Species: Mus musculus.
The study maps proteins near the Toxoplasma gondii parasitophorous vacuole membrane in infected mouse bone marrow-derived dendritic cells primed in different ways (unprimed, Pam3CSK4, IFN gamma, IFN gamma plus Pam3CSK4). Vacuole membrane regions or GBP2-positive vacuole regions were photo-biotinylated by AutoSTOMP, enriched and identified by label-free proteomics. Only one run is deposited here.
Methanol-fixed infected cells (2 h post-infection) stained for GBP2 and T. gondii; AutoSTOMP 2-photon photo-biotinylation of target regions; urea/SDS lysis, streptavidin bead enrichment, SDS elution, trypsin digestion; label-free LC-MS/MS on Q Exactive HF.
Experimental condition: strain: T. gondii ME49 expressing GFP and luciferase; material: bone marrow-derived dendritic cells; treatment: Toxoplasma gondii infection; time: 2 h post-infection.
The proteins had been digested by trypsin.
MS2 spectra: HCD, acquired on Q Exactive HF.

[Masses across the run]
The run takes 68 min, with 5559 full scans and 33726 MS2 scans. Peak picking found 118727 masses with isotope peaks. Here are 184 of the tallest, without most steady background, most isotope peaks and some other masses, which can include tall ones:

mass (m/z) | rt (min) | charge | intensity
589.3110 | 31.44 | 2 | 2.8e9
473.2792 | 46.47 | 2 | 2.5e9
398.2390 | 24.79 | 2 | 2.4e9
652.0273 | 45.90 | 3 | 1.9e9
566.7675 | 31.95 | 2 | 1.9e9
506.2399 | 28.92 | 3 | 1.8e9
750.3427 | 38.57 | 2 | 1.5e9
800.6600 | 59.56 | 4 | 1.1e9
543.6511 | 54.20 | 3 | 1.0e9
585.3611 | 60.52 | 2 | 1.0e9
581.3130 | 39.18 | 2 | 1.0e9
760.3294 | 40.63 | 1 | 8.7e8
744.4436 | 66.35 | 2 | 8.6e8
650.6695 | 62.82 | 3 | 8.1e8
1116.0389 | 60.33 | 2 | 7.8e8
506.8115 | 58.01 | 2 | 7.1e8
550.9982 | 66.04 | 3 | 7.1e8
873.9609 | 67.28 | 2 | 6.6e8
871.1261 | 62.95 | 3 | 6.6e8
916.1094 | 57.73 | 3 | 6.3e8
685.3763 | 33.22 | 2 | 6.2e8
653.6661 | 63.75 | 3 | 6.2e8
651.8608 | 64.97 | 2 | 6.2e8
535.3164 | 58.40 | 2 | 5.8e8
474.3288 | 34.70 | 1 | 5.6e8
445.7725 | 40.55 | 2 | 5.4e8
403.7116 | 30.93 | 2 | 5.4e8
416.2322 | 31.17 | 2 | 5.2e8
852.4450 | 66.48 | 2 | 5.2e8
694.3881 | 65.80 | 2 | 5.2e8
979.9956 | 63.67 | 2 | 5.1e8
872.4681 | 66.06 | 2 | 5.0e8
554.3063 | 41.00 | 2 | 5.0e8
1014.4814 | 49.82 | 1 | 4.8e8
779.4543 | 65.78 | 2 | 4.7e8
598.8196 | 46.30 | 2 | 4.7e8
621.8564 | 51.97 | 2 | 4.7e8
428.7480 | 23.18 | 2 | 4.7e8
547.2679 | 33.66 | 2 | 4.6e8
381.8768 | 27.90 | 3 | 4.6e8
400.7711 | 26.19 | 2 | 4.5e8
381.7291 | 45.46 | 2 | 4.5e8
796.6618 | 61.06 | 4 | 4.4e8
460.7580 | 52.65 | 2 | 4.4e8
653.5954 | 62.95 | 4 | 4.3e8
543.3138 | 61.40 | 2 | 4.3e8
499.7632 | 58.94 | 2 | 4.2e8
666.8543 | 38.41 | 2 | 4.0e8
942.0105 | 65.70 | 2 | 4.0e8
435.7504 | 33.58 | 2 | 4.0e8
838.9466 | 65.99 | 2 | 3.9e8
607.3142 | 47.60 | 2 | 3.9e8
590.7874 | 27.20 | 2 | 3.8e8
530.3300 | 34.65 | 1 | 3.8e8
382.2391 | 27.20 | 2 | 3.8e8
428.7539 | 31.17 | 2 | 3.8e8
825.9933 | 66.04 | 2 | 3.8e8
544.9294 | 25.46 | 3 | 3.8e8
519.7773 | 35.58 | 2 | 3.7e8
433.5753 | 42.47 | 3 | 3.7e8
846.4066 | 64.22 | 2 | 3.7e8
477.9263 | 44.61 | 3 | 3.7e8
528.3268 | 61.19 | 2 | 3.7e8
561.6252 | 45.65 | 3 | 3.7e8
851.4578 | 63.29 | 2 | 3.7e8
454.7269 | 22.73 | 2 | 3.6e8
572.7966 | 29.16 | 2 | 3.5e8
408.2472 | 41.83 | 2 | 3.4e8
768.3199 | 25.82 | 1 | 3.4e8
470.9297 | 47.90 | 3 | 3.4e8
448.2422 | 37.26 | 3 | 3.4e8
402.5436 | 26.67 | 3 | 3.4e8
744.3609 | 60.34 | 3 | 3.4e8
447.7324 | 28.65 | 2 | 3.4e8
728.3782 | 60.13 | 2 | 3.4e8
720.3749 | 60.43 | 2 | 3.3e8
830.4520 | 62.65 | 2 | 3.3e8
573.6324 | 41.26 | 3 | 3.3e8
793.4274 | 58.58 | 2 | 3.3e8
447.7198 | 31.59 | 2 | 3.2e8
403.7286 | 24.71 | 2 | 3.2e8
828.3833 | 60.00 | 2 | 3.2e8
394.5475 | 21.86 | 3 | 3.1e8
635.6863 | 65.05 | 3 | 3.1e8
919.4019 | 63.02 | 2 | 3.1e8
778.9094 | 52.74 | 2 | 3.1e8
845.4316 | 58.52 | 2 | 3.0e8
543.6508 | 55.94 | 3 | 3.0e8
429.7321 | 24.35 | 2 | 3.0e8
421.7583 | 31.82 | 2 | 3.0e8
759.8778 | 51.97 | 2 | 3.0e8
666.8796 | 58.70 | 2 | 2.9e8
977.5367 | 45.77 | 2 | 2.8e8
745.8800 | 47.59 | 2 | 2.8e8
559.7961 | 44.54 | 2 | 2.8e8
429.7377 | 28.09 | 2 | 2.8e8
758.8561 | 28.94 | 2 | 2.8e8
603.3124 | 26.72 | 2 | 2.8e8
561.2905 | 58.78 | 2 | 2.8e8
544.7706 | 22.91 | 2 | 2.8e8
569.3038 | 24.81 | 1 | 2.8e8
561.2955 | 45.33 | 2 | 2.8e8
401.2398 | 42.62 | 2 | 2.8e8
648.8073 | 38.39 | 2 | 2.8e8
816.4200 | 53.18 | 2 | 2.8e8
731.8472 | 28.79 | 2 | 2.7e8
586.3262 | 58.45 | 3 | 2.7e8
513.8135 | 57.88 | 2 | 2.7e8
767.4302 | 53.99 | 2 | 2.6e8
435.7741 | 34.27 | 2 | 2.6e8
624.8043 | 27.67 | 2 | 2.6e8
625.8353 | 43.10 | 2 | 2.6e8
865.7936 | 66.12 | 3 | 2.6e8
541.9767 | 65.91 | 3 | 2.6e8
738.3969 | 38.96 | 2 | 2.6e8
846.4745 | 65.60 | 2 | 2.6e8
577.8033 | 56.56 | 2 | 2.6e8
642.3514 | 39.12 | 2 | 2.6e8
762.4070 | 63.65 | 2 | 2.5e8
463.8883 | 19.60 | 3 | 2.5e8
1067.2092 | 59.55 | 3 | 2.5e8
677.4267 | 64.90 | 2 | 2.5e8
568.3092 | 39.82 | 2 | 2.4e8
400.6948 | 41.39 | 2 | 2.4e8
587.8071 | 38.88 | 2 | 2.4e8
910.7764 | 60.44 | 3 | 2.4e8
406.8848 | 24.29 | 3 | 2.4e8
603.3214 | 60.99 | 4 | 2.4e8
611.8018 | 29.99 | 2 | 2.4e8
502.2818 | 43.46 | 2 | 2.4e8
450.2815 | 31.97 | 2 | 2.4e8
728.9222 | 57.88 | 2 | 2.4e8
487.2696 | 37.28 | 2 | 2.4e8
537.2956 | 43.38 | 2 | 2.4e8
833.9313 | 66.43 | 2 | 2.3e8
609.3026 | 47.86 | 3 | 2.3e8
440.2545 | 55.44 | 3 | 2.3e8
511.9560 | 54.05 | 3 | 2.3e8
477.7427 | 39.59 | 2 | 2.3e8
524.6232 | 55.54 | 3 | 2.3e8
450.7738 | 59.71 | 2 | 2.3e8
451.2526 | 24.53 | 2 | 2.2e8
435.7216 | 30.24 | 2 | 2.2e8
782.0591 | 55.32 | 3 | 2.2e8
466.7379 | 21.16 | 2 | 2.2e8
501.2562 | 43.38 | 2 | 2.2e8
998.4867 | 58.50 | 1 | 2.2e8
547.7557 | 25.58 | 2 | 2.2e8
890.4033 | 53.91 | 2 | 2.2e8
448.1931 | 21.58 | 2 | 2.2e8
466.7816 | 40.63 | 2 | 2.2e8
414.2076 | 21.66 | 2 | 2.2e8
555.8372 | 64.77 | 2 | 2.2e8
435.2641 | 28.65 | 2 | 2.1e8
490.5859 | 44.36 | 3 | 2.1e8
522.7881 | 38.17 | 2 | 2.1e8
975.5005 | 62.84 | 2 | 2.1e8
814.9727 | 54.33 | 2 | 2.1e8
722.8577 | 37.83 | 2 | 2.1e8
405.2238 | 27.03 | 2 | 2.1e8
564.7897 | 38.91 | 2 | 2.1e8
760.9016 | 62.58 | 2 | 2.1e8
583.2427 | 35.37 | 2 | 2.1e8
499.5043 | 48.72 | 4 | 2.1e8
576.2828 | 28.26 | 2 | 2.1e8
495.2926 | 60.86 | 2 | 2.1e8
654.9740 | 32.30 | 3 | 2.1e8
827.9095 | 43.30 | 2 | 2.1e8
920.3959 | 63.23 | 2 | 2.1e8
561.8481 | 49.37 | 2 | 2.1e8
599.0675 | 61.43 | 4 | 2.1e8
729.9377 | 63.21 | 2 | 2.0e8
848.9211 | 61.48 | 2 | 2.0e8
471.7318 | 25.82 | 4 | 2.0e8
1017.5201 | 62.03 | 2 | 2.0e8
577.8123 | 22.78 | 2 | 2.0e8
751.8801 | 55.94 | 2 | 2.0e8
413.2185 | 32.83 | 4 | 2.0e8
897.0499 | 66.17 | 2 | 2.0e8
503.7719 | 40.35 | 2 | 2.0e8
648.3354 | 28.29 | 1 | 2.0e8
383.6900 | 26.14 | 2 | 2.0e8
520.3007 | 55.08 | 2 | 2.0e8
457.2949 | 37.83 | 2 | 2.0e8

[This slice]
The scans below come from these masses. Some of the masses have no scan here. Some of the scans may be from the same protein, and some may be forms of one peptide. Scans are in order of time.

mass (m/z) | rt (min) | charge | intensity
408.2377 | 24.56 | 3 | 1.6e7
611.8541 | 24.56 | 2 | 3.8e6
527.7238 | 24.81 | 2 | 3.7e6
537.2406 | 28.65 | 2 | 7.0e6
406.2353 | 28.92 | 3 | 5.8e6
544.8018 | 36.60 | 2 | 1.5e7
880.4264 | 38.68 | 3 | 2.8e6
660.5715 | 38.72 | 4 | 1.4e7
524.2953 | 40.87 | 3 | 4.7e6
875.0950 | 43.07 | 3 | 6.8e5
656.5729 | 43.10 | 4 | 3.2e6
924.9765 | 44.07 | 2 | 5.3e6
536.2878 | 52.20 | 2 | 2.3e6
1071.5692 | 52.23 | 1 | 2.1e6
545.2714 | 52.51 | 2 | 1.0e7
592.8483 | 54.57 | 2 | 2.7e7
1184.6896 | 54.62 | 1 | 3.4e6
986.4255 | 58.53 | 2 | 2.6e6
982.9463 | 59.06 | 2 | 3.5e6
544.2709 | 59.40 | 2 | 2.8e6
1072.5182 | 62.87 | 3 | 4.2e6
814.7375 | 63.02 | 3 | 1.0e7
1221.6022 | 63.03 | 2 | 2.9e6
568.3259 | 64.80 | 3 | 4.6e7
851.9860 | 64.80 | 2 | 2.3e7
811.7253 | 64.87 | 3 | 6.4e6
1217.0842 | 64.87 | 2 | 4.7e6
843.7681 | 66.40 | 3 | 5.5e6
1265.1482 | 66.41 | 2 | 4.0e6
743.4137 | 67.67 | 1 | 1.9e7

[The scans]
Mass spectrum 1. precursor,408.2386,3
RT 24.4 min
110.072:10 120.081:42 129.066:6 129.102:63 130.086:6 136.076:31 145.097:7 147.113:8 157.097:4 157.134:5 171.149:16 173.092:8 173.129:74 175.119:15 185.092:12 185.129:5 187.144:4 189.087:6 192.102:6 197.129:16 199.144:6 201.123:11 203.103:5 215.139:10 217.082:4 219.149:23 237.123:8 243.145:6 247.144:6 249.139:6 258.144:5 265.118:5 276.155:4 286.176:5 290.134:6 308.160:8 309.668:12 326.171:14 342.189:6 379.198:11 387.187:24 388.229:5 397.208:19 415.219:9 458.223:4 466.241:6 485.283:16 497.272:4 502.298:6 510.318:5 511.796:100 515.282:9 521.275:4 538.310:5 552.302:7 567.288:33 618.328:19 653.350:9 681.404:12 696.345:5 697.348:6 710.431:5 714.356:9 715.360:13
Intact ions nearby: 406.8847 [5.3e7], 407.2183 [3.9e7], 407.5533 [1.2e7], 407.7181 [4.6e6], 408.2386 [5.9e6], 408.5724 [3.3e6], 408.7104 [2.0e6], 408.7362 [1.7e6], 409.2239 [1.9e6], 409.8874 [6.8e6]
Top candidate: SIGQRPVPGVGR, 99%
From: Myosin IF (Myo1f, Q8CG29)
Marked peaks:
173.129: a2
175.119: y1
201.123: b2
243.145: y5^2
258.144: b3
342.189: int GQR
388.229: y4
485.283: y5
511.796: y10^2
681.404: y7

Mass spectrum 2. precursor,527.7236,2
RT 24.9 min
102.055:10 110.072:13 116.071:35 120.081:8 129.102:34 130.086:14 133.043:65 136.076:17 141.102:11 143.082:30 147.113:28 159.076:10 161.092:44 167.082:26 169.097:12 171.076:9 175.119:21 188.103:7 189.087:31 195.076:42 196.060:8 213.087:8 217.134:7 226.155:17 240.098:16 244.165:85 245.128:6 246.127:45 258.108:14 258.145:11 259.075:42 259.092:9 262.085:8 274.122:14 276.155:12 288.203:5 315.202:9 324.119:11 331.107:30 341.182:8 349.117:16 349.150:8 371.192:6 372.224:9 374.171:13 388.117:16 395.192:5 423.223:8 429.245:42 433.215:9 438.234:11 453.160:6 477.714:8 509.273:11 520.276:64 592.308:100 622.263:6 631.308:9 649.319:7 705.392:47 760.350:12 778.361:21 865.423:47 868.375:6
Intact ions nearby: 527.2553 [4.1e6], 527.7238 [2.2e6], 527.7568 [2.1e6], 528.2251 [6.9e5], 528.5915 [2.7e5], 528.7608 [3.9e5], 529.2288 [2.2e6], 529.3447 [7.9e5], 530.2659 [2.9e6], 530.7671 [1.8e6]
Top candidate: EM[Oxidation]EEPFEK, 99%
From: Adenylosuccinate lyase (Adsl, P54822)
Marked peaks:
102.055: a1
120.081: imm. F
129.102: y1-18
130.086: y1-17
147.113: y1
213.087: b2-64
258.145: y2-18
259.075: b2-18
276.155: y2
388.117: b3-18
423.223: y3
520.276: y4
631.308: y5-18
649.319: y5
760.350: y6-18
778.361: y6
Probable second peptide in the scan: STC[Carbamidomethyl]IYGGAPK, 2+, precursor 527.26. Ions: b2 189.087, y2 244.165, y3 315.202, b3 349.117, y4 372.224, y5 429.245, y6 592.308, y7 705.392, y8 865.423

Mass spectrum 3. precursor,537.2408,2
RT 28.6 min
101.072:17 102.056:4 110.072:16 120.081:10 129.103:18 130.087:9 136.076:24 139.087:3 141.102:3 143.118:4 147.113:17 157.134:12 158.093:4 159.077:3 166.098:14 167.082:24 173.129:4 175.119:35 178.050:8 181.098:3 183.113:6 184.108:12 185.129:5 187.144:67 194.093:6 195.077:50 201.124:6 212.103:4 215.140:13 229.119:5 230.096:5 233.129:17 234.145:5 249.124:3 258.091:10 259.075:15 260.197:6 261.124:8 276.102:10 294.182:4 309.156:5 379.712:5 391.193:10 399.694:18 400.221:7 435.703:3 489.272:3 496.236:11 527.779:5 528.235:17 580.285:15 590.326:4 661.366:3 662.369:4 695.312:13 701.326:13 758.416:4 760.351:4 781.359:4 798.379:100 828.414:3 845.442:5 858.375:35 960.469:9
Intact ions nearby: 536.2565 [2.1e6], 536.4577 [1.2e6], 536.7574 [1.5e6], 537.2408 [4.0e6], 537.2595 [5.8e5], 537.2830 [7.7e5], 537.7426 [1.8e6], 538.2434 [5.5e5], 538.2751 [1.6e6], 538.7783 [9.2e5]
Top candidate: QM[Oxidation]PYFTDR, 95%
From: Myosin IF (Myo1f, Q8CG29)
Marked peaks:
101.072: a1
120.081: imm. F
136.076: imm. Y
158.093: y1-17
175.119: y1
212.103: b2-64
258.091: b2-18
259.075: b2-17
261.124: y4-17^2
276.102: b2
309.156: b3-64
391.193: y3
399.694: y6^2
528.235: prec-18^2
701.326: y5
781.359: y6-17
798.379: y6

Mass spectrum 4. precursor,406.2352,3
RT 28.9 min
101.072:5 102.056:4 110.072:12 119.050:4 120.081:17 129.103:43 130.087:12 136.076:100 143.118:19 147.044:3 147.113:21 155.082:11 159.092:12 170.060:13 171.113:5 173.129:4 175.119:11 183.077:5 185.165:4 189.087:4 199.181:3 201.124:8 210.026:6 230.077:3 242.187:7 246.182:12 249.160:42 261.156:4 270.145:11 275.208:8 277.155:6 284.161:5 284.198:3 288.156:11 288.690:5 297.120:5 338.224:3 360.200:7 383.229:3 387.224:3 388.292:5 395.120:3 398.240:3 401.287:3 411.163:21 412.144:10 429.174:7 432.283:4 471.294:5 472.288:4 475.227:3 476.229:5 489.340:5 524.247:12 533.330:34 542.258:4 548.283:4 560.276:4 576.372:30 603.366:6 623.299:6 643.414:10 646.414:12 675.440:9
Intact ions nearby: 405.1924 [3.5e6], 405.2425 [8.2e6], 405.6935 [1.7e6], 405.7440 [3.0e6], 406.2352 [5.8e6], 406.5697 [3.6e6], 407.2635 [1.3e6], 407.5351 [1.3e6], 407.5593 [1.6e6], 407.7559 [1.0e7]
Top candidate: QANDLVSTLKK, 99%
From: Myosin IF (Myo1f, Q8CG29)
Marked peaks:
101.072: a1
129.103: y1-18
130.087: y1-17
147.113: y1
183.077: b2-17
270.145: int VST-18
275.208: y2
288.156: int VST
288.690: y5^2
297.120: b3-17
338.224: y6^2
388.292: y3
411.163: b4-18
412.144: b4-17
429.174: b4
489.340: y4
524.247: b5-18
542.258: b5
576.372: y5
675.440: y6

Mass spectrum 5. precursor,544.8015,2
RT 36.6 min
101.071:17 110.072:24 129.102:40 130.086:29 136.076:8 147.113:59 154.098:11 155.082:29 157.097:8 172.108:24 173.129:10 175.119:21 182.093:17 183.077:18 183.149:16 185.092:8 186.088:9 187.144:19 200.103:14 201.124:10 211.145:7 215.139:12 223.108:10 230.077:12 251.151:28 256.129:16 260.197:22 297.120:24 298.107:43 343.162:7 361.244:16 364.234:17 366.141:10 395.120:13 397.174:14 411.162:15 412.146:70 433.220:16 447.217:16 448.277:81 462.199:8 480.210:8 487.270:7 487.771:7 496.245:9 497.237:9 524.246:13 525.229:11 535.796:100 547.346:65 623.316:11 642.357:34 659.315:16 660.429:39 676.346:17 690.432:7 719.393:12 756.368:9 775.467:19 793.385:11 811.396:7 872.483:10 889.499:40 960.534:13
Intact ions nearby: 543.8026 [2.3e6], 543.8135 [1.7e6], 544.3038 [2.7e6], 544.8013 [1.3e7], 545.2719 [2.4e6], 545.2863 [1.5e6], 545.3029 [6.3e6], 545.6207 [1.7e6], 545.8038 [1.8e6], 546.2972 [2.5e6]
Relative to scan 4, the neutral mass is about 128.10 Da lighter. The peaks in common include that scan's y1. Moved by the same mass: that scan's y3 to 260.197 (y2 here), y4 to 361.244 (y3 here), y5 to 448.277 (y4 here), y6 to 547.346 (y5 here).
Top candidate: QANDLVSTLK, 99%
From: Myosin IF (Myo1f, Q8CG29)
Marked peaks:
101.071: a1
129.102: y1-18
130.086: y1-17
147.113: y1
172.108: a2
182.093: b2-18
183.077: b2-17
186.088: int AN
187.144: int TL-28
200.103: b2
215.139: int TL
230.077: int ND
260.197: y2
297.120: b3-17
343.162: int NDL
361.244: y3
411.162: b4-18
412.146: b4-17
448.277: y4
524.246: b5-18
525.229: b5-17
535.796: prec-18^2
547.346: y5
623.316: b6-18
660.429: y6
811.396: b8-18
889.499: y8
960.534: y9

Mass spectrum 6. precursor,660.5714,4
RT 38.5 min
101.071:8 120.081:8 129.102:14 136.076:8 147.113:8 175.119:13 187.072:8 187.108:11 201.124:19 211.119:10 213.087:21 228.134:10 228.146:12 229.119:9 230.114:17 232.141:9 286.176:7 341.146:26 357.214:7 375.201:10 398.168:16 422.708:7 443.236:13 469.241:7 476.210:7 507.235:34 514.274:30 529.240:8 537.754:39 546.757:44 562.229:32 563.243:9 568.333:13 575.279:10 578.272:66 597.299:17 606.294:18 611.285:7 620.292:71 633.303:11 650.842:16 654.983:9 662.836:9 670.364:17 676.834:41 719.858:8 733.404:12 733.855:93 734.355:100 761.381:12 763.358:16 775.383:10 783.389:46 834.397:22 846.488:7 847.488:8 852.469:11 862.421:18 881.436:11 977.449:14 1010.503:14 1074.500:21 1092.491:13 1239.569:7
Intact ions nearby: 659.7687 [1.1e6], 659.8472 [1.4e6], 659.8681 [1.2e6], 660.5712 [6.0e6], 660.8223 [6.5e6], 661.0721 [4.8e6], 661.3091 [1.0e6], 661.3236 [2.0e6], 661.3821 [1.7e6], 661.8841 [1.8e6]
Top candidate: ARPPSEHSTEFLNVPDQGVAGM[Oxidation]QR, 99%
From: Myosin IF (Myo1f, Q8CG29)
Marked peaks:
101.071: imm. Q
120.081: imm. F
175.119: y1
211.119: b2-17
213.087: int PD
228.134: int LN
228.146: b2
341.146: int PDQ
375.201: int FLN
398.168: int PDQG
422.708: b8-18^2
443.236: y4-64
507.235: y4
514.274: y5-64
529.240: y10-17^2
537.754: y10^2
546.757: b10^2
578.272: y5
611.285: b11-18^2
620.292: b11^2
654.983: b18^3
670.364: y7-64
676.834: b12^2
733.855: b13^2
734.355: y7
775.383: b7
783.389: b14^2
862.421: b8
977.449: y9
1010.503: y10-64
1074.500: y10
1239.569: b11

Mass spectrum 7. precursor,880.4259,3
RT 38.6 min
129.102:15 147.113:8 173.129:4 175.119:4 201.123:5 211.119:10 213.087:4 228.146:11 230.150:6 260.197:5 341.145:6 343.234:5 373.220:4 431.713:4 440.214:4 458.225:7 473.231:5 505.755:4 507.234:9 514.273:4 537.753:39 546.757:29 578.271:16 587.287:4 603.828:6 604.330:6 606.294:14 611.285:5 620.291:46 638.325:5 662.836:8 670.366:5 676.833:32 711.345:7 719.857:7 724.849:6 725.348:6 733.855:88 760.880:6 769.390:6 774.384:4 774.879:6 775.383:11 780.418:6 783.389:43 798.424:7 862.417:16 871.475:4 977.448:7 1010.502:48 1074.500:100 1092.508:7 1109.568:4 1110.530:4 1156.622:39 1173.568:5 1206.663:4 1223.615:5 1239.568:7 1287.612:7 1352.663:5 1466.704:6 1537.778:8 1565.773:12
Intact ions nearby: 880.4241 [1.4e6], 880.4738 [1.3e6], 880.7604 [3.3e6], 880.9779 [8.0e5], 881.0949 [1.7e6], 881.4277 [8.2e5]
Same neutral mass as scan 6, in a different charge state and at about the same time. Shared peaks include scan 6's b13^2, b14^2, y1, y4, y5, y9, y10 and y10^2.
Top candidate: ARPPSEHSTEFLNVPDQGVAGM[Oxidation]QR, 99%
From: Myosin IF (Myo1f, Q8CG29)
Marked peaks:
175.119: y1
211.119: b2-17
213.087: int PD
228.146: b2
341.145: int PDQ
431.713: b8^2
440.214: int VPDQ
473.231: b9-18^2
505.755: y10-64^2
507.234: y4
514.273: y5-64
537.753: y10^2
546.757: b10^2
578.271: y5
587.287: y11^2
611.285: b11-18^2
620.291: b11^2
638.325: b6
670.366: y7-64
676.833: b12^2
724.849: b13-18^2
725.348: b13-17^2
733.855: b13^2
774.384: y14^2
774.879: b14-17^2
775.383: b7
783.389: b14^2
798.424: y8-64
862.417: b8
977.448: y9
1010.502: y10-64
1074.500: y10
1092.508: b10
1109.568: y11-64
1173.568: y11
1223.615: y12-64
1239.568: b11
1287.612: y12
1352.663: b12
1466.704: b13
1537.778: a14
1565.773: b14

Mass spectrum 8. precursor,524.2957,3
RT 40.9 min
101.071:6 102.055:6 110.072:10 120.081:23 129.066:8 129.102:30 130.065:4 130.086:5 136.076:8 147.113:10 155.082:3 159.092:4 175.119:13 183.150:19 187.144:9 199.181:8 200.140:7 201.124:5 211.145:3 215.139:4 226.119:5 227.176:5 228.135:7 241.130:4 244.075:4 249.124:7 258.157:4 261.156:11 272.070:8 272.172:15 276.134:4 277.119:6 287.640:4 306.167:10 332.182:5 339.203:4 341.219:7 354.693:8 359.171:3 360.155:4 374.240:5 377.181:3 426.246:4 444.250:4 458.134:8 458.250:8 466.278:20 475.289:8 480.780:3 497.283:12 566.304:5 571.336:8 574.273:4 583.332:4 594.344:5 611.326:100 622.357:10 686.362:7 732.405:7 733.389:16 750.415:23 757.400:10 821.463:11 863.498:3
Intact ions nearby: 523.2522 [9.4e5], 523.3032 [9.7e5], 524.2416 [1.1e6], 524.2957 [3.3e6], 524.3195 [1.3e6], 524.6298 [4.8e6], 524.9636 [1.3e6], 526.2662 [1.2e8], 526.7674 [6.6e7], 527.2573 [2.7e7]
Top candidate: TRPAANPIQFTLNK, 99%
From: Ribonucleoside-diphosphate reductase large subunit (Rrm1, P07742)
Marked peaks:
101.071: imm. Q
120.081: imm. F
129.102: y1-18
130.086: y1-17
147.113: y1
183.150: int PI-28
187.144: int TL-28
200.140: int LN-28
211.145: int PI
215.139: int TL
228.135: int LN
241.130: b2-17
249.124: int FT
258.157: b2
261.156: y2
276.134: int QF
306.167: b6^2
339.203: int PIQ
354.693: b7^2
359.171: int QFT-18
374.240: y3
377.181: int QFT
426.246: b4
475.289: y4
480.780: y8^2
497.283: b5
583.332: a6
611.326: b6
622.357: y5
732.405: y6-18
733.389: y6-17
750.415: y6
821.463: b8
863.498: y7

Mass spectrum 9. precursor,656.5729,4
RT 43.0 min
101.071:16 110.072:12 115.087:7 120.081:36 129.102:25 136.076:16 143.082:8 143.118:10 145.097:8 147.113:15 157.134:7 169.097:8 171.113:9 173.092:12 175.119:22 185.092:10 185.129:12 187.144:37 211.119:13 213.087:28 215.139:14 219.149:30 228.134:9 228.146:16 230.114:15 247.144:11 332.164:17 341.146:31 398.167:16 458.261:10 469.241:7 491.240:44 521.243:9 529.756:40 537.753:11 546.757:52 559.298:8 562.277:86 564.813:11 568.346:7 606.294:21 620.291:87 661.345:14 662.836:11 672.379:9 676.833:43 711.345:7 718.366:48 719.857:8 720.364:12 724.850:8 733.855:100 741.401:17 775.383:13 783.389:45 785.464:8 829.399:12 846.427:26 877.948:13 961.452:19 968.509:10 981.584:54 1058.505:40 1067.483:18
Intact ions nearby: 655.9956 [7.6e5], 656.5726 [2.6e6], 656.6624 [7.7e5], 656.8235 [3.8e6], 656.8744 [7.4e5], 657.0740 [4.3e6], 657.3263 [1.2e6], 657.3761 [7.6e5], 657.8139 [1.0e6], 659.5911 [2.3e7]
Relative to scan 7, this peptide measures about 15.99 Da lighter. Recurring here: that scan's b2, b7, b10^2, b11^2, b12^2, b13^2, b14^2 and y1. Moved by the same mass, divided by the ion's charge: scan 7's y4 to 491.240, y5 to 562.277, y9 to 961.452, y10 to 1058.505, y10^2 to 529.756.
Top candidate: ARPPSEHSTEFLNVPDQGVAGMQR, 99%
From: Myosin IF (Myo1f, Q8CG29)
Marked peaks:
101.071: imm. Q
110.072: imm. H
120.081: imm. F
143.118: int VA-28
171.113: int VA
175.119: y1
185.092: int PS
211.119: b2-17
213.087: int PD
228.134: int LN
228.146: b2
341.146: int PDQ
398.167: int PDQG
491.240: y4
521.243: y10-17^2
529.756: y10^2
537.753: b10-18^2
546.757: b10^2
562.277: y5
620.291: b11^2
661.345: y6
676.833: b12^2
718.366: y7
724.850: b13-18^2
733.855: b13^2
775.383: b7
783.389: b14^2
829.399: y8-17
846.427: y8
961.452: y9
1058.505: y10
Probable second peptide in the scan: ALM[Oxidation]PVLLQGQAR, 2+, precursor 656.87. Ions: b2 185.129, b3 332.164, y5 559.298, y6 672.379, y7 785.464, y9 981.584

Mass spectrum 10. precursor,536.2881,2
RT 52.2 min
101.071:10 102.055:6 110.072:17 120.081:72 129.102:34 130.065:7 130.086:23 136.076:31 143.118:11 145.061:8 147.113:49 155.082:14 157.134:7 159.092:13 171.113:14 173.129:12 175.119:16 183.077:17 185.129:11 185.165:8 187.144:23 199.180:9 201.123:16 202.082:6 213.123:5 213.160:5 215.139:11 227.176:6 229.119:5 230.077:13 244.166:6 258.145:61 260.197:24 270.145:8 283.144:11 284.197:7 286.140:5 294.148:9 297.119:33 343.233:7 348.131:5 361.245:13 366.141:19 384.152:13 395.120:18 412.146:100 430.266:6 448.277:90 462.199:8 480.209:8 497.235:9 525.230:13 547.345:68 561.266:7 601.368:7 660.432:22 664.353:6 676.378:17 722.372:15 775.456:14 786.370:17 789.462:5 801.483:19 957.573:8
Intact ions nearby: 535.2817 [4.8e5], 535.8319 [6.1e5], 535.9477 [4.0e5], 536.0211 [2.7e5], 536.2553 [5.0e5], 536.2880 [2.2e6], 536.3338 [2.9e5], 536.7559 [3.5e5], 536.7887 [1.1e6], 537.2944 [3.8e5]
Compared with scan 5, the neutral mass is about 17.03 Da lighter. Shared peaks include that scan's y1, y2, y3, y4, y5 and y6. Moved by the same mass: scan 5's b2 to 183.077.
Top candidate: [Gln->pyro-Glu]-QANDLVSTLK, 99%
From: Myosin IF (Myo1f, Q8CG29)
Marked peaks:
101.071: imm. Q
129.102: y1-18
130.086: y1-17
147.113: y1
155.082: a2
183.077: b2
185.165: int LV-28
187.144: int TL-28
201.123: int DL-28
202.082: int ND-28
213.160: int LV
215.139: int TL
229.119: int DL
230.077: int ND
260.197: y2
297.119: b3
343.233: y3-18
361.245: y3
384.152: a4
395.120: b4-17
412.146: b4
430.266: y4-18
448.277: y4
497.235: a5
525.230: b5
547.345: y5
660.432: y6
775.456: y7

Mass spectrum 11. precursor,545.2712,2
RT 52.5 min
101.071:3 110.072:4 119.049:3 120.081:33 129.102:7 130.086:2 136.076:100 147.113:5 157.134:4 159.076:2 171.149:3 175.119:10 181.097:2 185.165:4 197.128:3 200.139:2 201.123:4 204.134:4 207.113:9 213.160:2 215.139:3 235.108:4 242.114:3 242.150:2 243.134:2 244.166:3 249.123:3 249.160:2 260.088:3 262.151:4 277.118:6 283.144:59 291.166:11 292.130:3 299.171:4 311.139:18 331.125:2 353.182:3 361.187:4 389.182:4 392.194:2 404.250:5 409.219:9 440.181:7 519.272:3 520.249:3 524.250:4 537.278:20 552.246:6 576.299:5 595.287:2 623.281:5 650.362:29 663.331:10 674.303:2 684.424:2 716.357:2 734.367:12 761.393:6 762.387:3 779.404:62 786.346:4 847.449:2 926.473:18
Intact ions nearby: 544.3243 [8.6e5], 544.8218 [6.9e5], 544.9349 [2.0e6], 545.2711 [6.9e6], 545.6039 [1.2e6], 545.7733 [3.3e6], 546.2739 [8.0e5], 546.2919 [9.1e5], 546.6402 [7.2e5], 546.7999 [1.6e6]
Top candidate: YFEIQFSR, 99%
From: Myosin IF (Myo1f, Q8CG29)
Marked peaks:
101.071: imm. Q
120.081: imm. F
136.076: imm. Y
175.119: y1
207.113: int FS-28
215.139: int EI-28
235.108: int FS
242.150: int IQ
243.134: int EI
249.123: int FE-28
262.151: y2
277.118: int FE
283.144: a2
311.139: b2
392.194: y3-17
409.219: y3
440.181: b3
519.272: y4-18
520.249: y4-17
537.278: y4
650.362: y5
761.393: y6-18
779.404: y6
926.473: y7

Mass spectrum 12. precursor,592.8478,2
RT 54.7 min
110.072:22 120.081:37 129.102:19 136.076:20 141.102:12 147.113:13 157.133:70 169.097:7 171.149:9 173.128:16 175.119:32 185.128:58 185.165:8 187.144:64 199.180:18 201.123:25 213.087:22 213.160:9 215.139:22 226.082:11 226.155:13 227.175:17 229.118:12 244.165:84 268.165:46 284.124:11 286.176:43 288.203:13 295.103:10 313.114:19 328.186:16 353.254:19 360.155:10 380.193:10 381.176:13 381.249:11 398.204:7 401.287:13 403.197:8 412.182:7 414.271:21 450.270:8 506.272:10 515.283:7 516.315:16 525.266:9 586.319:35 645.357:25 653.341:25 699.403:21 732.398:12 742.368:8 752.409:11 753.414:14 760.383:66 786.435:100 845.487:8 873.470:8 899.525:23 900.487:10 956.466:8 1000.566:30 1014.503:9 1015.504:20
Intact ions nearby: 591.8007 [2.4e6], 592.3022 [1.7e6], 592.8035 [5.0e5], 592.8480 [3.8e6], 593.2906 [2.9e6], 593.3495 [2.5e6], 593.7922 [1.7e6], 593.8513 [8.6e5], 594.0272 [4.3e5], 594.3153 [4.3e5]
Top candidate: ALTISIGDGLPK, 99%
From: Myosin IF (Myo1f, Q8CG29)
Marked peaks:
129.102: y1-18
147.113: y1
157.133: a2
173.128: int IS-28
185.128: b2
187.144: int LT-28
201.123: int IS
215.139: int LT
226.155: y2-18
244.165: y2
268.165: b3-18
286.176: b3
381.249: b4-18
414.271: y4
586.319: y6
699.403: y7
753.414: b8-18
786.435: y8
899.525: y9
1000.566: y10
Probable second peptide in the scan: APDFVFYAPR, 2+, precursor 591.80. Ions: b2 169.097, y1 175.119, b3 284.124, y4 506.272, y5 653.341, y6 752.409, y8 1014.503

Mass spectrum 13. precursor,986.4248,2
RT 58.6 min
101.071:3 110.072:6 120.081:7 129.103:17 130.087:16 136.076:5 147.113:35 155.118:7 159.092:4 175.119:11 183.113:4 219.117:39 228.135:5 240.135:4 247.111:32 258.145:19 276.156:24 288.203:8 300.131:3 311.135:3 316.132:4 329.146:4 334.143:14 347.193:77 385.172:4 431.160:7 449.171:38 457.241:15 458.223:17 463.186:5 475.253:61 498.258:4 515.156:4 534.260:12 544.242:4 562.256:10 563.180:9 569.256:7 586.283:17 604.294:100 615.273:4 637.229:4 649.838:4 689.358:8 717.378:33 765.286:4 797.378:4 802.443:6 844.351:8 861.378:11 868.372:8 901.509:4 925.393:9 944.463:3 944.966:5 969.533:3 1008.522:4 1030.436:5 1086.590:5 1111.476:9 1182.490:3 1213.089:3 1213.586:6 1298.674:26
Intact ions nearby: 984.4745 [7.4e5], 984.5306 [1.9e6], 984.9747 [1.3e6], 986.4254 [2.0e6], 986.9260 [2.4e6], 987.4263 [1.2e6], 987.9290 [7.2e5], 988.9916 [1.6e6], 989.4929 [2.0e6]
Top candidate: M[Oxidation]VSDINNAWGC[Trioxidation]LEQAEK, 90%
From: Alpha-actinin-1 (Actn1, Q7TPR4)
Marked peaks:
101.071: imm. Q
129.103: y1-18
130.087: y1-17
147.113: y1
159.092: imm. W
183.113: b2-64
219.117: a2
228.135: int IN
247.111: b2
258.145: y2-18
276.156: y2
300.131: int NNA
311.135: int EQA-18
316.132: b3-18
329.146: int EQA
334.143: b3
347.193: y3
385.172: b4-64
431.160: b4-18
449.171: b4
457.241: y4-18
458.223: y4-17
475.253: y4
498.258: b5-64
534.260: a5
544.242: b5-18
562.256: b5
586.283: y5-18
604.294: y5
717.378: y6
797.378: b8-64
844.351: b8-17
861.378: b8
868.372: y7
925.393: y8
1030.436: b9-17
1111.476: y9

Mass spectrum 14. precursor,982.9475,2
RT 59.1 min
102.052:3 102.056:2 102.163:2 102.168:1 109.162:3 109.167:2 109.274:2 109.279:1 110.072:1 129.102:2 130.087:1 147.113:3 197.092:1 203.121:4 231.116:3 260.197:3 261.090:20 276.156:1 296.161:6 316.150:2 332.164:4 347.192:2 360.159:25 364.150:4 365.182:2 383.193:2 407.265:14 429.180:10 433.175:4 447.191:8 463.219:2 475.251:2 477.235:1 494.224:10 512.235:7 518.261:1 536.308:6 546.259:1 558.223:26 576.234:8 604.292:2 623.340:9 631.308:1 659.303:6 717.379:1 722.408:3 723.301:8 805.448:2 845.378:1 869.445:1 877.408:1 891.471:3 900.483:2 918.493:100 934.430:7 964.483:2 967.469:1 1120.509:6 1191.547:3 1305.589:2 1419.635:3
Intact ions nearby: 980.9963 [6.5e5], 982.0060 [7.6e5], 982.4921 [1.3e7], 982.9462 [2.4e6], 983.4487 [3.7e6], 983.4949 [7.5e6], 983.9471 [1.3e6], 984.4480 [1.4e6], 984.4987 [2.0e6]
Against scan 13, the neutral mass is about 6.95 Da lighter. Recurring here: scan 13's y1, y2, y3, y4, y5 and y6.
Top candidate: MVSDINNAWGC[Carbamidomethyl]LEQAEK, 90%
From: Alpha-actinin-1 (Actn1, Q7TPR4)
Marked peaks:
102.056: imm. E
129.102: y1-18
130.087: y1-17
147.113: y1
203.121: a2
231.116: b2
276.156: y2
347.192: y3
433.175: b4
475.251: y4
518.261: a5
546.259: b5
604.292: y5
717.379: y6
845.378: b8
877.408: y7
934.430: y8
1120.509: y9
1191.547: y10
1305.589: y11
1419.635: y12

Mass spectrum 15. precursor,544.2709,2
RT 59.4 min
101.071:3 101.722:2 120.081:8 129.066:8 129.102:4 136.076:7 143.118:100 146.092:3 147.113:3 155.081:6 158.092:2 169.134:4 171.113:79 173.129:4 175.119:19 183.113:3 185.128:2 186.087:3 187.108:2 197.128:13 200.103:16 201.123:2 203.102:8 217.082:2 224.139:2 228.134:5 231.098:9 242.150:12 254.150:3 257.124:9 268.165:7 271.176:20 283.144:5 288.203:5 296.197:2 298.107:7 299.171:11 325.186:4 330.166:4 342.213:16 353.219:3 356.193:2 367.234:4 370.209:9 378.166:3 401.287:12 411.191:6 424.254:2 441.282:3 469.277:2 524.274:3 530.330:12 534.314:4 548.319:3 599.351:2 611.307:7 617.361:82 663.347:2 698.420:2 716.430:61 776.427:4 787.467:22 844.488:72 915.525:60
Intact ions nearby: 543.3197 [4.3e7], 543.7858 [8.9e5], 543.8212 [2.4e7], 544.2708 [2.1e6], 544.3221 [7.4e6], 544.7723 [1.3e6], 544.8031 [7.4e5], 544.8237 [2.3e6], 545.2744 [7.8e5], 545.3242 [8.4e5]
Top candidate: TEFVSLLC[Trioxidation]K, 40%
From: Myosin IF (Myo1f, Q8CG29), if the peptide is right
Marked peaks:
120.081: imm. F
129.102: y1-18
147.113: y1
203.102: a2
231.098: b2
298.107: y2
378.166: b3
411.191: y3
524.274: y4
611.307: y5

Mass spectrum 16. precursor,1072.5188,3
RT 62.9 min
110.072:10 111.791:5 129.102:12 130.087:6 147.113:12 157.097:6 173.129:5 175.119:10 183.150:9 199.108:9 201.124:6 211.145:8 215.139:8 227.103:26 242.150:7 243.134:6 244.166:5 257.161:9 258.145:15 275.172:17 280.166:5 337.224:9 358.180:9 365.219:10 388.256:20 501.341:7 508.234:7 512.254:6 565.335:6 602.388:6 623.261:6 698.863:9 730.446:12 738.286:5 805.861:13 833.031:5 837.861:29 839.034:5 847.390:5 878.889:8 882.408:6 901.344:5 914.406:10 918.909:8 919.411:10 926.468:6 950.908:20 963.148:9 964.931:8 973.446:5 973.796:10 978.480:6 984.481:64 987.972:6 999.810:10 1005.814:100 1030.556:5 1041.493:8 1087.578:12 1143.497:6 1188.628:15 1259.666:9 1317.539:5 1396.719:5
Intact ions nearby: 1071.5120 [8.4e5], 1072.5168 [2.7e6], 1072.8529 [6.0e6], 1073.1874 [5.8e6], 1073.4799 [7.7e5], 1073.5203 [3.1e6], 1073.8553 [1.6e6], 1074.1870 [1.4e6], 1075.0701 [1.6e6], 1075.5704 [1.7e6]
Top candidate: LSPPGIM[Oxidation]SVLDDVC[Carbamidomethyl]ATM[Oxidation]HATGGGADQTLLQK, 90%
From: Myosin IF (Myo1f, Q8CG29)
Marked peaks:
110.072: imm. H
129.102: y1-18
130.087: y1-17
147.113: y1
173.129: a2
201.124: b2
257.161: y2-18
258.145: y2-17
275.172: y2
280.166: b3-18
365.219: int PPGI
388.256: y3
501.341: y4
512.254: int PPGIM[Oxidation]
565.335: b6
602.388: y5
698.863: y14^2
730.446: y6
987.972: y19^2
1005.814: y29^3
1030.556: y10
1087.578: y11
1188.628: y12
1259.666: y13
1396.719: y14

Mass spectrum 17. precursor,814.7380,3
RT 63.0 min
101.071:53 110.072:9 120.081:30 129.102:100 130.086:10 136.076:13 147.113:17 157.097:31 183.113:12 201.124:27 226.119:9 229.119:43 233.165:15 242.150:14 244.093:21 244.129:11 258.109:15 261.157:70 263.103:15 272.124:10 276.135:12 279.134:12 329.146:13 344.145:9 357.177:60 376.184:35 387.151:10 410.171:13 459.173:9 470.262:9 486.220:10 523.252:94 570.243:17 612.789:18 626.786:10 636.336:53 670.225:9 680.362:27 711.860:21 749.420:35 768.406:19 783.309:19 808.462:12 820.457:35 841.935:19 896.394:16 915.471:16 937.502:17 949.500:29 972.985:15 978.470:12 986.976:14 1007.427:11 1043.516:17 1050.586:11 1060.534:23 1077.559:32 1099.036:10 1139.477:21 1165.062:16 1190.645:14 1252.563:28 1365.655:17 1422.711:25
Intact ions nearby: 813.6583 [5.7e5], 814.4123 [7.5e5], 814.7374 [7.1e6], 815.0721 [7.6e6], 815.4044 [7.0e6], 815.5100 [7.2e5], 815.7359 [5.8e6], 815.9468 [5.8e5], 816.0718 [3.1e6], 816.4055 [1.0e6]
Top candidate: IDQLEC[Carbamidomethyl]DHQLIQEALIFDNK, 99%
From: Alpha-actinin-1 (Actn1, Q7TPR4)
Marked peaks:
101.071: imm. Q
110.072: imm. H
120.081: imm. F
129.102: y1-18
130.086: y1-17
147.113: y1
201.124: a2
229.119: b2
242.150: int QL
244.093: int DQ
244.129: y2-17
258.109: int QE
261.157: y2
263.103: int FD
329.146: int QEA
357.177: b3
376.184: y3
470.262: b4
486.220: int DQLE
523.252: y4
570.243: b9^2
626.786: b10^2
636.336: y5
749.420: y6
820.457: y7
949.500: y8
978.470: y16-17^2
986.976: y16^2
1043.516: y17^2
1060.534: y9-17
1077.559: y9
1099.036: y18-17^2
1139.477: b9
1165.062: y19^2
1190.645: y10
1252.563: b10
1365.655: b11
Probable second peptide in the scan: GVDDLDFFIGDEAIEKPTYATK, 3+, precursor 815.40. Ions: b2 157.097, b3 272.124, b4 387.151, y6 680.362, y7 808.462, y8 937.502, y9 1050.586, y13 1422.711

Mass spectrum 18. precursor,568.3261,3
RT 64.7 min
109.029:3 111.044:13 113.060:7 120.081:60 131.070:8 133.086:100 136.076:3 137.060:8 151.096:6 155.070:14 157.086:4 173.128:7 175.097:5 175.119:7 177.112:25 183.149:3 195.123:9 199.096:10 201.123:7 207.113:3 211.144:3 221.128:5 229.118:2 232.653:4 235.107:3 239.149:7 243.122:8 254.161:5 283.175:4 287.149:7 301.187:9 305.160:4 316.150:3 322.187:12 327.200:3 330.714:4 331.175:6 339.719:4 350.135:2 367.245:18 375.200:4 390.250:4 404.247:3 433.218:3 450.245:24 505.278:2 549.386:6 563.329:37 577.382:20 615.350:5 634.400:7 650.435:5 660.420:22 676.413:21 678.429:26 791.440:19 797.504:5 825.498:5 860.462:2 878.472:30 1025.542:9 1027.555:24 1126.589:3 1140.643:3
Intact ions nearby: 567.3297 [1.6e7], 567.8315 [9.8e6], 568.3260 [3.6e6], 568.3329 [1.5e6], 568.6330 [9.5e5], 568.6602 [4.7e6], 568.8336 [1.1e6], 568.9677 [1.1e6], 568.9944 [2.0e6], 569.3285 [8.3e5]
Top candidate: RPLPLTFSDLLQFR, 99%
From: Myosin IF (Myo1f, Q8CG29)
Marked peaks:
120.081: imm. F
175.119: y1
183.149: int PL-28
201.123: int DL-28
207.113: int FS-28
211.144: int PL
229.118: int DL
232.653: b4^2
235.107: int FS
254.161: b2
305.160: y2-17
316.150: int SDL
322.187: y2
330.714: b6-18^2
339.719: b6^2
350.135: int FSD
367.245: b3
404.247: b7-18^2
433.218: y3-17
450.245: y3
505.278: b9-18^2
549.386: a5
563.329: y4
577.382: b5
650.435: a6
660.420: b6-18
676.413: y5
678.429: b6
791.440: y6
797.504: a7
825.498: b7
860.462: y7-18
878.472: y7
1025.542: y8
1027.555: b9
1126.589: y9
1140.643: b10

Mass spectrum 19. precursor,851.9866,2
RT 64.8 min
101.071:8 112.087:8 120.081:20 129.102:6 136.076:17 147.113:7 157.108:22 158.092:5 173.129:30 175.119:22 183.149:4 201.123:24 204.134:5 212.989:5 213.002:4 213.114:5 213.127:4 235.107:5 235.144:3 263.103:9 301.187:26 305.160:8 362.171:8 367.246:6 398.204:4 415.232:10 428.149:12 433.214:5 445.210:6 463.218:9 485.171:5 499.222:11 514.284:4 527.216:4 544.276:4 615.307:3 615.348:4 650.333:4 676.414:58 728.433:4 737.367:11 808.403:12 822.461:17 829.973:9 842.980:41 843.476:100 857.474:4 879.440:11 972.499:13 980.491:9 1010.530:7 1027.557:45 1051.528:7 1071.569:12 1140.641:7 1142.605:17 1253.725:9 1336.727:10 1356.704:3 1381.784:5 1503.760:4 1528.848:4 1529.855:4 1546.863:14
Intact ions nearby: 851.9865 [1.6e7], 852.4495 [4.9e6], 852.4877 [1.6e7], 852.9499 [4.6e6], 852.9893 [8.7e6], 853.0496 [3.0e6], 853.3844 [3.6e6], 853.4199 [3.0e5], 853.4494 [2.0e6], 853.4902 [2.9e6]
The same neutral mass as scan 18, at another charge and at about the same time. The peaks in common include that scan's b3, b9, b10, y1 and y5.
Top candidate: RPLPLTFSDLLQFR, 99%
From: Myosin IF (Myo1f, Q8CG29)
Marked peaks:
101.071: imm. Q
112.087: imm. R-17
120.081: imm. F
157.108: y1-18
158.092: y1-17
175.119: y1
235.107: int FS
305.160: y2-17
367.246: b3
433.214: y3-17
514.284: b9^2
676.414: y5
842.980: prec-18^2
843.476: prec-17^2
1010.530: b9-17
1027.557: b9
1140.641: b10
1253.725: b11
1336.727: y11
1381.784: b12
1528.848: b13
1529.855: b13 M+1
1546.863: y13
Probable second peptide in the scan: TVFDVAVDELSLNPGK, 2+, precursor 852.45. Ions: y1 147.113, b2 201.123, y2 204.134, y3 301.187, y4 415.232, b4 463.218, y6 615.348, y7 728.433, y8 857.474, y9 972.499, y10 1071.569, y11 1142.605, y13 1356.704, y14 1503.760

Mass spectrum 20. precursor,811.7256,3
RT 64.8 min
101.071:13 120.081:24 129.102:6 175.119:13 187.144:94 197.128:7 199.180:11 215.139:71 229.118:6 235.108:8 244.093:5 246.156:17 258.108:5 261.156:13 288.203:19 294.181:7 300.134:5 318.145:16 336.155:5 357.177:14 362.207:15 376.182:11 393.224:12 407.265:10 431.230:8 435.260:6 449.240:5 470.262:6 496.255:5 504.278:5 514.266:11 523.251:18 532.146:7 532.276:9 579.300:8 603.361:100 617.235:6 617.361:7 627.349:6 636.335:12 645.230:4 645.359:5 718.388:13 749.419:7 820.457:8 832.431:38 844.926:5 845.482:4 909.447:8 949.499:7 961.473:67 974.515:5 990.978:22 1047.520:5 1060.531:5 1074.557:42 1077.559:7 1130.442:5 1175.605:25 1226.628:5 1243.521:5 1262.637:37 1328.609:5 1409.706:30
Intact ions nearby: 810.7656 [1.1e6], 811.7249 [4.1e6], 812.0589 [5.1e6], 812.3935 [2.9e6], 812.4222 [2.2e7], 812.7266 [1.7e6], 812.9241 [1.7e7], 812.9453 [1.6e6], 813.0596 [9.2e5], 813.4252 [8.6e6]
Relative to scan 17, the neutral mass is about 9.04 Da lighter. The peaks in common include scan 17's y2, y3, y4, y5, y6, y7, y8 and y9. Shifted by that mass: that scan's b9 to 1130.442, b10 to 1243.521.
Top candidate: IDQLEC[Trioxidation]DHQLIQEALIFDNK, 85%
From: Alpha-actinin-1 (Actn1, Q7TPR4)
Marked peaks:
101.071: imm. Q
120.081: imm. F
129.102: y1-18
229.118: b2
261.156: y2
357.177: b3
376.182: y3
470.262: b4
523.251: y4
636.335: y5
749.419: y6
820.457: y7
949.499: y8
1060.531: y9-17
1077.559: y9
1130.442: b9
1243.521: b10

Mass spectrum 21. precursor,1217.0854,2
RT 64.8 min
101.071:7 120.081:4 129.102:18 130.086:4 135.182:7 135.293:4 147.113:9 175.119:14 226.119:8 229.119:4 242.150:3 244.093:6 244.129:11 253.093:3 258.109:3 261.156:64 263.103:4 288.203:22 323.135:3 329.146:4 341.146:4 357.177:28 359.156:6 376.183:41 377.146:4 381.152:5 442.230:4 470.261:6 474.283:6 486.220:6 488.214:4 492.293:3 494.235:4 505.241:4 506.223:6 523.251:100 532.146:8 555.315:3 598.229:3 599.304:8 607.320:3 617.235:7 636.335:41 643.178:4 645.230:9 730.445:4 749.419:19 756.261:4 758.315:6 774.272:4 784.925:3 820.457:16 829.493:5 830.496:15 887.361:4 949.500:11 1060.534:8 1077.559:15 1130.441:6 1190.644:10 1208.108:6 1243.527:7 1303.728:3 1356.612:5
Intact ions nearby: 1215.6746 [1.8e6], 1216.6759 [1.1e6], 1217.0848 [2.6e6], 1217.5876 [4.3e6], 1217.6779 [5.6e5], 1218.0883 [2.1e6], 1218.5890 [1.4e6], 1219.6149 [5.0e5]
The same neutral mass as scan 20, in a different charge state and at about the same time. The peaks in common include that scan's y2, y3, y4, y5, y6, y7, y8 and y9.
Top candidate: IDQLEC[Trioxidation]DHQLIQEALIFDNK, 85%
From: Alpha-actinin-1 (Actn1, Q7TPR4)
Marked peaks:
101.071: imm. Q
120.081: imm. F
129.102: y1-18
130.086: y1-17
147.113: y1
229.119: b2
242.150: int QL
244.093: int DQ
244.129: y2-17
253.093: int DH
258.109: int QE
261.156: y2
263.103: int FD
329.146: int QEA
357.177: b3
359.156: y3-17
376.183: y3
377.146: int FDN
381.152: int DHQ
442.230: int IQEA
470.261: b4
486.220: int DQLE
492.293: int HQLI
494.235: int DHQL
505.241: y4-18
506.223: y4-17
523.251: y4
532.146: int C[Trioxidation]DHQ
599.304: b5
636.335: y5
749.419: y6
784.925: y13^2
820.457: y7
949.500: y8
1060.534: y9-17
1077.559: y9
1130.441: b9
1190.644: y10
1243.527: b10
1303.728: y11
1356.612: b11

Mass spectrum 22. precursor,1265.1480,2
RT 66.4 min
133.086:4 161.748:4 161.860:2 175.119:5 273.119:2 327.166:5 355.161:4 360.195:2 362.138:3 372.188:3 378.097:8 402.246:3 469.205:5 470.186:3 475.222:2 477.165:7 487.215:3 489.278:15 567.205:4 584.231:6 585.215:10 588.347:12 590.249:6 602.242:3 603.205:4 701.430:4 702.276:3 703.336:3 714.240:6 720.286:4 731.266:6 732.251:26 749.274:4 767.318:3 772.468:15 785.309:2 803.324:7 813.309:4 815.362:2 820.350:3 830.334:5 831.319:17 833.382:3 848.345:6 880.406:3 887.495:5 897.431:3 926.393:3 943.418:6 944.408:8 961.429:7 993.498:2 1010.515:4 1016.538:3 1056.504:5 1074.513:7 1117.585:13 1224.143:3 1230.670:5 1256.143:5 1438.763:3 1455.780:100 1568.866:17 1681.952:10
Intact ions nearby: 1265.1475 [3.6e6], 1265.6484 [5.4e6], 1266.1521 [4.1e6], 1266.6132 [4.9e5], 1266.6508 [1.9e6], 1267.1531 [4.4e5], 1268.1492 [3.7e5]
Top candidate: QSGVDDM[Oxidation]VLLPQITEDAIVSNLR, 99%
From: Myosin IF (Myo1f, Q8CG29)
Marked peaks:
175.119: y1
273.119: b3
355.161: b4-17
360.195: int M[Oxidation]VL
362.138: int DM[Oxidation]V
372.188: b4
378.097: int DDM[Oxidation]
402.246: y3
469.205: b5-18
470.186: b5-17
475.222: int DM[Oxidation]VL
477.165: int VDDM[Oxidation]
487.215: b5
489.278: y4
584.231: b6-18
585.215: b6-17
588.347: y5
602.242: b6
701.430: y6
731.266: b7-18
732.251: b7-17
749.274: b7
772.468: y7
820.350: a8
830.334: b8-18
831.319: b8-17
848.345: b8
887.495: y8
897.431: b9-64
943.418: b9-18
944.408: b9-17
961.429: b9
1010.515: b10-64
1016.538: y9
1056.504: b10-18
1074.513: b10
1117.585: y10
1230.670: y11
1256.143: prec-18^2
1438.763: y13-17
1455.780: y13
1568.866: y14
1681.952: y15

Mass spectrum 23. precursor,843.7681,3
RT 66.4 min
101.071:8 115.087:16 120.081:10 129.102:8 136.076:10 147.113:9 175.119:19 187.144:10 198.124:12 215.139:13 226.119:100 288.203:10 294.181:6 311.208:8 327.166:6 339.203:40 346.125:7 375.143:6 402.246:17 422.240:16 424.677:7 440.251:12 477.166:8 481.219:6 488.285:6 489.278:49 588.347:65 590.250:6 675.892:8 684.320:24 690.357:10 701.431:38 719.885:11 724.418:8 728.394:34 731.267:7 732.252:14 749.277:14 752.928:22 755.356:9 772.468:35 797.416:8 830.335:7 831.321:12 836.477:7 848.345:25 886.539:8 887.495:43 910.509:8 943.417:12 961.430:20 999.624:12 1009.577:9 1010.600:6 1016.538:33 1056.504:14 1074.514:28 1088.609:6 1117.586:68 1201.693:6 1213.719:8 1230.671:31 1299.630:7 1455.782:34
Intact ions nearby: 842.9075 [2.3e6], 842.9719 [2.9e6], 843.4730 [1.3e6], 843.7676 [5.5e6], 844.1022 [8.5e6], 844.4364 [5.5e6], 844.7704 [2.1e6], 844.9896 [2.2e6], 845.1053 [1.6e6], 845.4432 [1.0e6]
The same neutral mass as scan 22, at another charge and at about the same time. Shared peaks include scan 22's y5, y6, y7, y8, y9, y10, y11 and y13.
Top candidate: QSGVDDM[Oxidation]VLLPQITEDAIVSNLR, 99%
From: Myosin IF (Myo1f, Q8CG29)
Marked peaks:
101.071: a1
175.119: y1
187.144: int IT-28
198.124: int PQ-28
215.139: int IT
226.119: int PQ
288.203: y2
339.203: int LPQ
346.125: int TED
402.246: y3
440.251: int PQIT
477.166: int VDDM[Oxidation]
489.278: y4
588.347: y5
684.320: int PQITED
701.431: y6
719.885: y13-17^2
728.394: y13^2
731.267: b7-18
732.252: b7-17
749.277: b7
772.468: y7
830.335: b8-18
831.321: b8-17
848.345: b8
887.495: y8
943.417: b9-18
961.430: b9
1016.538: y9
1056.504: b10-18
1074.514: b10
1117.586: y10
1230.671: y11
1299.630: b12
1455.782: y13

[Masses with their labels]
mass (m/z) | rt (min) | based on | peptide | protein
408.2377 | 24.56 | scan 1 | SIGQRPVPGVGR | Myo1f
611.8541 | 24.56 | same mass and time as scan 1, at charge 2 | SIGQRPVPGVGR | Myo1f
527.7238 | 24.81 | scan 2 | EM[Oxidation]EEPFEK | Adsl
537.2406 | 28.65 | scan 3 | QM[Oxidation]PYFTDR | Myo1f
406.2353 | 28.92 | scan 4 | QANDLVSTLKK | Myo1f
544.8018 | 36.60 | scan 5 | QANDLVSTLK | Myo1f
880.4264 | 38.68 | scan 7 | ARPPSEHSTEFLNVPDQGVAGM[Oxidation]QR | Myo1f
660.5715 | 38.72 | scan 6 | ARPPSEHSTEFLNVPDQGVAGM[Oxidation]QR | Myo1f
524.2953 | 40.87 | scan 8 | TRPAANPIQFTLNK | Rrm1
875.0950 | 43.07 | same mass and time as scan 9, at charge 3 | ARPPSEHSTEFLNVPDQGVAGMQR | Myo1f
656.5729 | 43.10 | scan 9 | ARPPSEHSTEFLNVPDQGVAGMQR | Myo1f
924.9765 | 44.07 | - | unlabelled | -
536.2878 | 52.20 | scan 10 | [Gln->pyro-Glu]-QANDLVSTLK | Myo1f
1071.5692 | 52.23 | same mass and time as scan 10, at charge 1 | [Gln->pyro-Glu]-QANDLVSTLK | Myo1f
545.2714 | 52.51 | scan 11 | YFEIQFSR | Myo1f
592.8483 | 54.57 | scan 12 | ALTISIGDGLPK | Myo1f
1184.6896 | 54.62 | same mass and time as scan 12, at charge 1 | ALTISIGDGLPK | Myo1f
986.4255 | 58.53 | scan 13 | M[Oxidation]VSDINNAWGC[Trioxidation]LEQAEK | Actn1
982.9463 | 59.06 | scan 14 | MVSDINNAWGC[Carbamidomethyl]LEQAEK | Actn1
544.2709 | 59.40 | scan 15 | TEFVSLLC[Trioxidation]K (only a guess) | Myo1f, if the peptide is right
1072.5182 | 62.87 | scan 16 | LSPPGIM[Oxidation]SVLDDVC[Carbamidomethyl]ATM[Oxidation]HATGGGADQTLLQK | Myo1f
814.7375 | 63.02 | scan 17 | IDQLEC[Carbamidomethyl]DHQLIQEALIFDNK | Actn1
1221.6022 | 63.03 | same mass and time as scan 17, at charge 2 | IDQLEC[Carbamidomethyl]DHQLIQEALIFDNK | Actn1
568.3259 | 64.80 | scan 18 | RPLPLTFSDLLQFR | Myo1f
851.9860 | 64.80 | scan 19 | RPLPLTFSDLLQFR | Myo1f
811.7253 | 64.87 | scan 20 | IDQLEC[Trioxidation]DHQLIQEALIFDNK | Actn1
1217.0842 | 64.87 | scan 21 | IDQLEC[Trioxidation]DHQLIQEALIFDNK | Actn1
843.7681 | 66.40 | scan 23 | QSGVDDM[Oxidation]VLLPQITEDAIVSNLR | Myo1f
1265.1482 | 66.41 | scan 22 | QSGVDDM[Oxidation]VLLPQITEDAIVSNLR | Myo1f
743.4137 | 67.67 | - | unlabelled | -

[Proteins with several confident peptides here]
- Scans 1, 3, 4, 5, 6, 7, 9, 10, 11, 12, 16, 18, 19, 22 and 23: 10 peptides of Myosin IF (Myo1f, Q8CG29). These scans cover residues 16-38, 62-69, 171-178, 452-482, 566-576, 865-878, 910-921, 997-1020 and 1023-1034 of its 1098 residues. Scan 15 may belong here too.
- Scans 13, 14, 17, 20 and 21: 2 peptides of Alpha-actinin-1 (Actn1, Q7TPR4). These scans cover residues 360-376 and 685-704 of its 892 residues.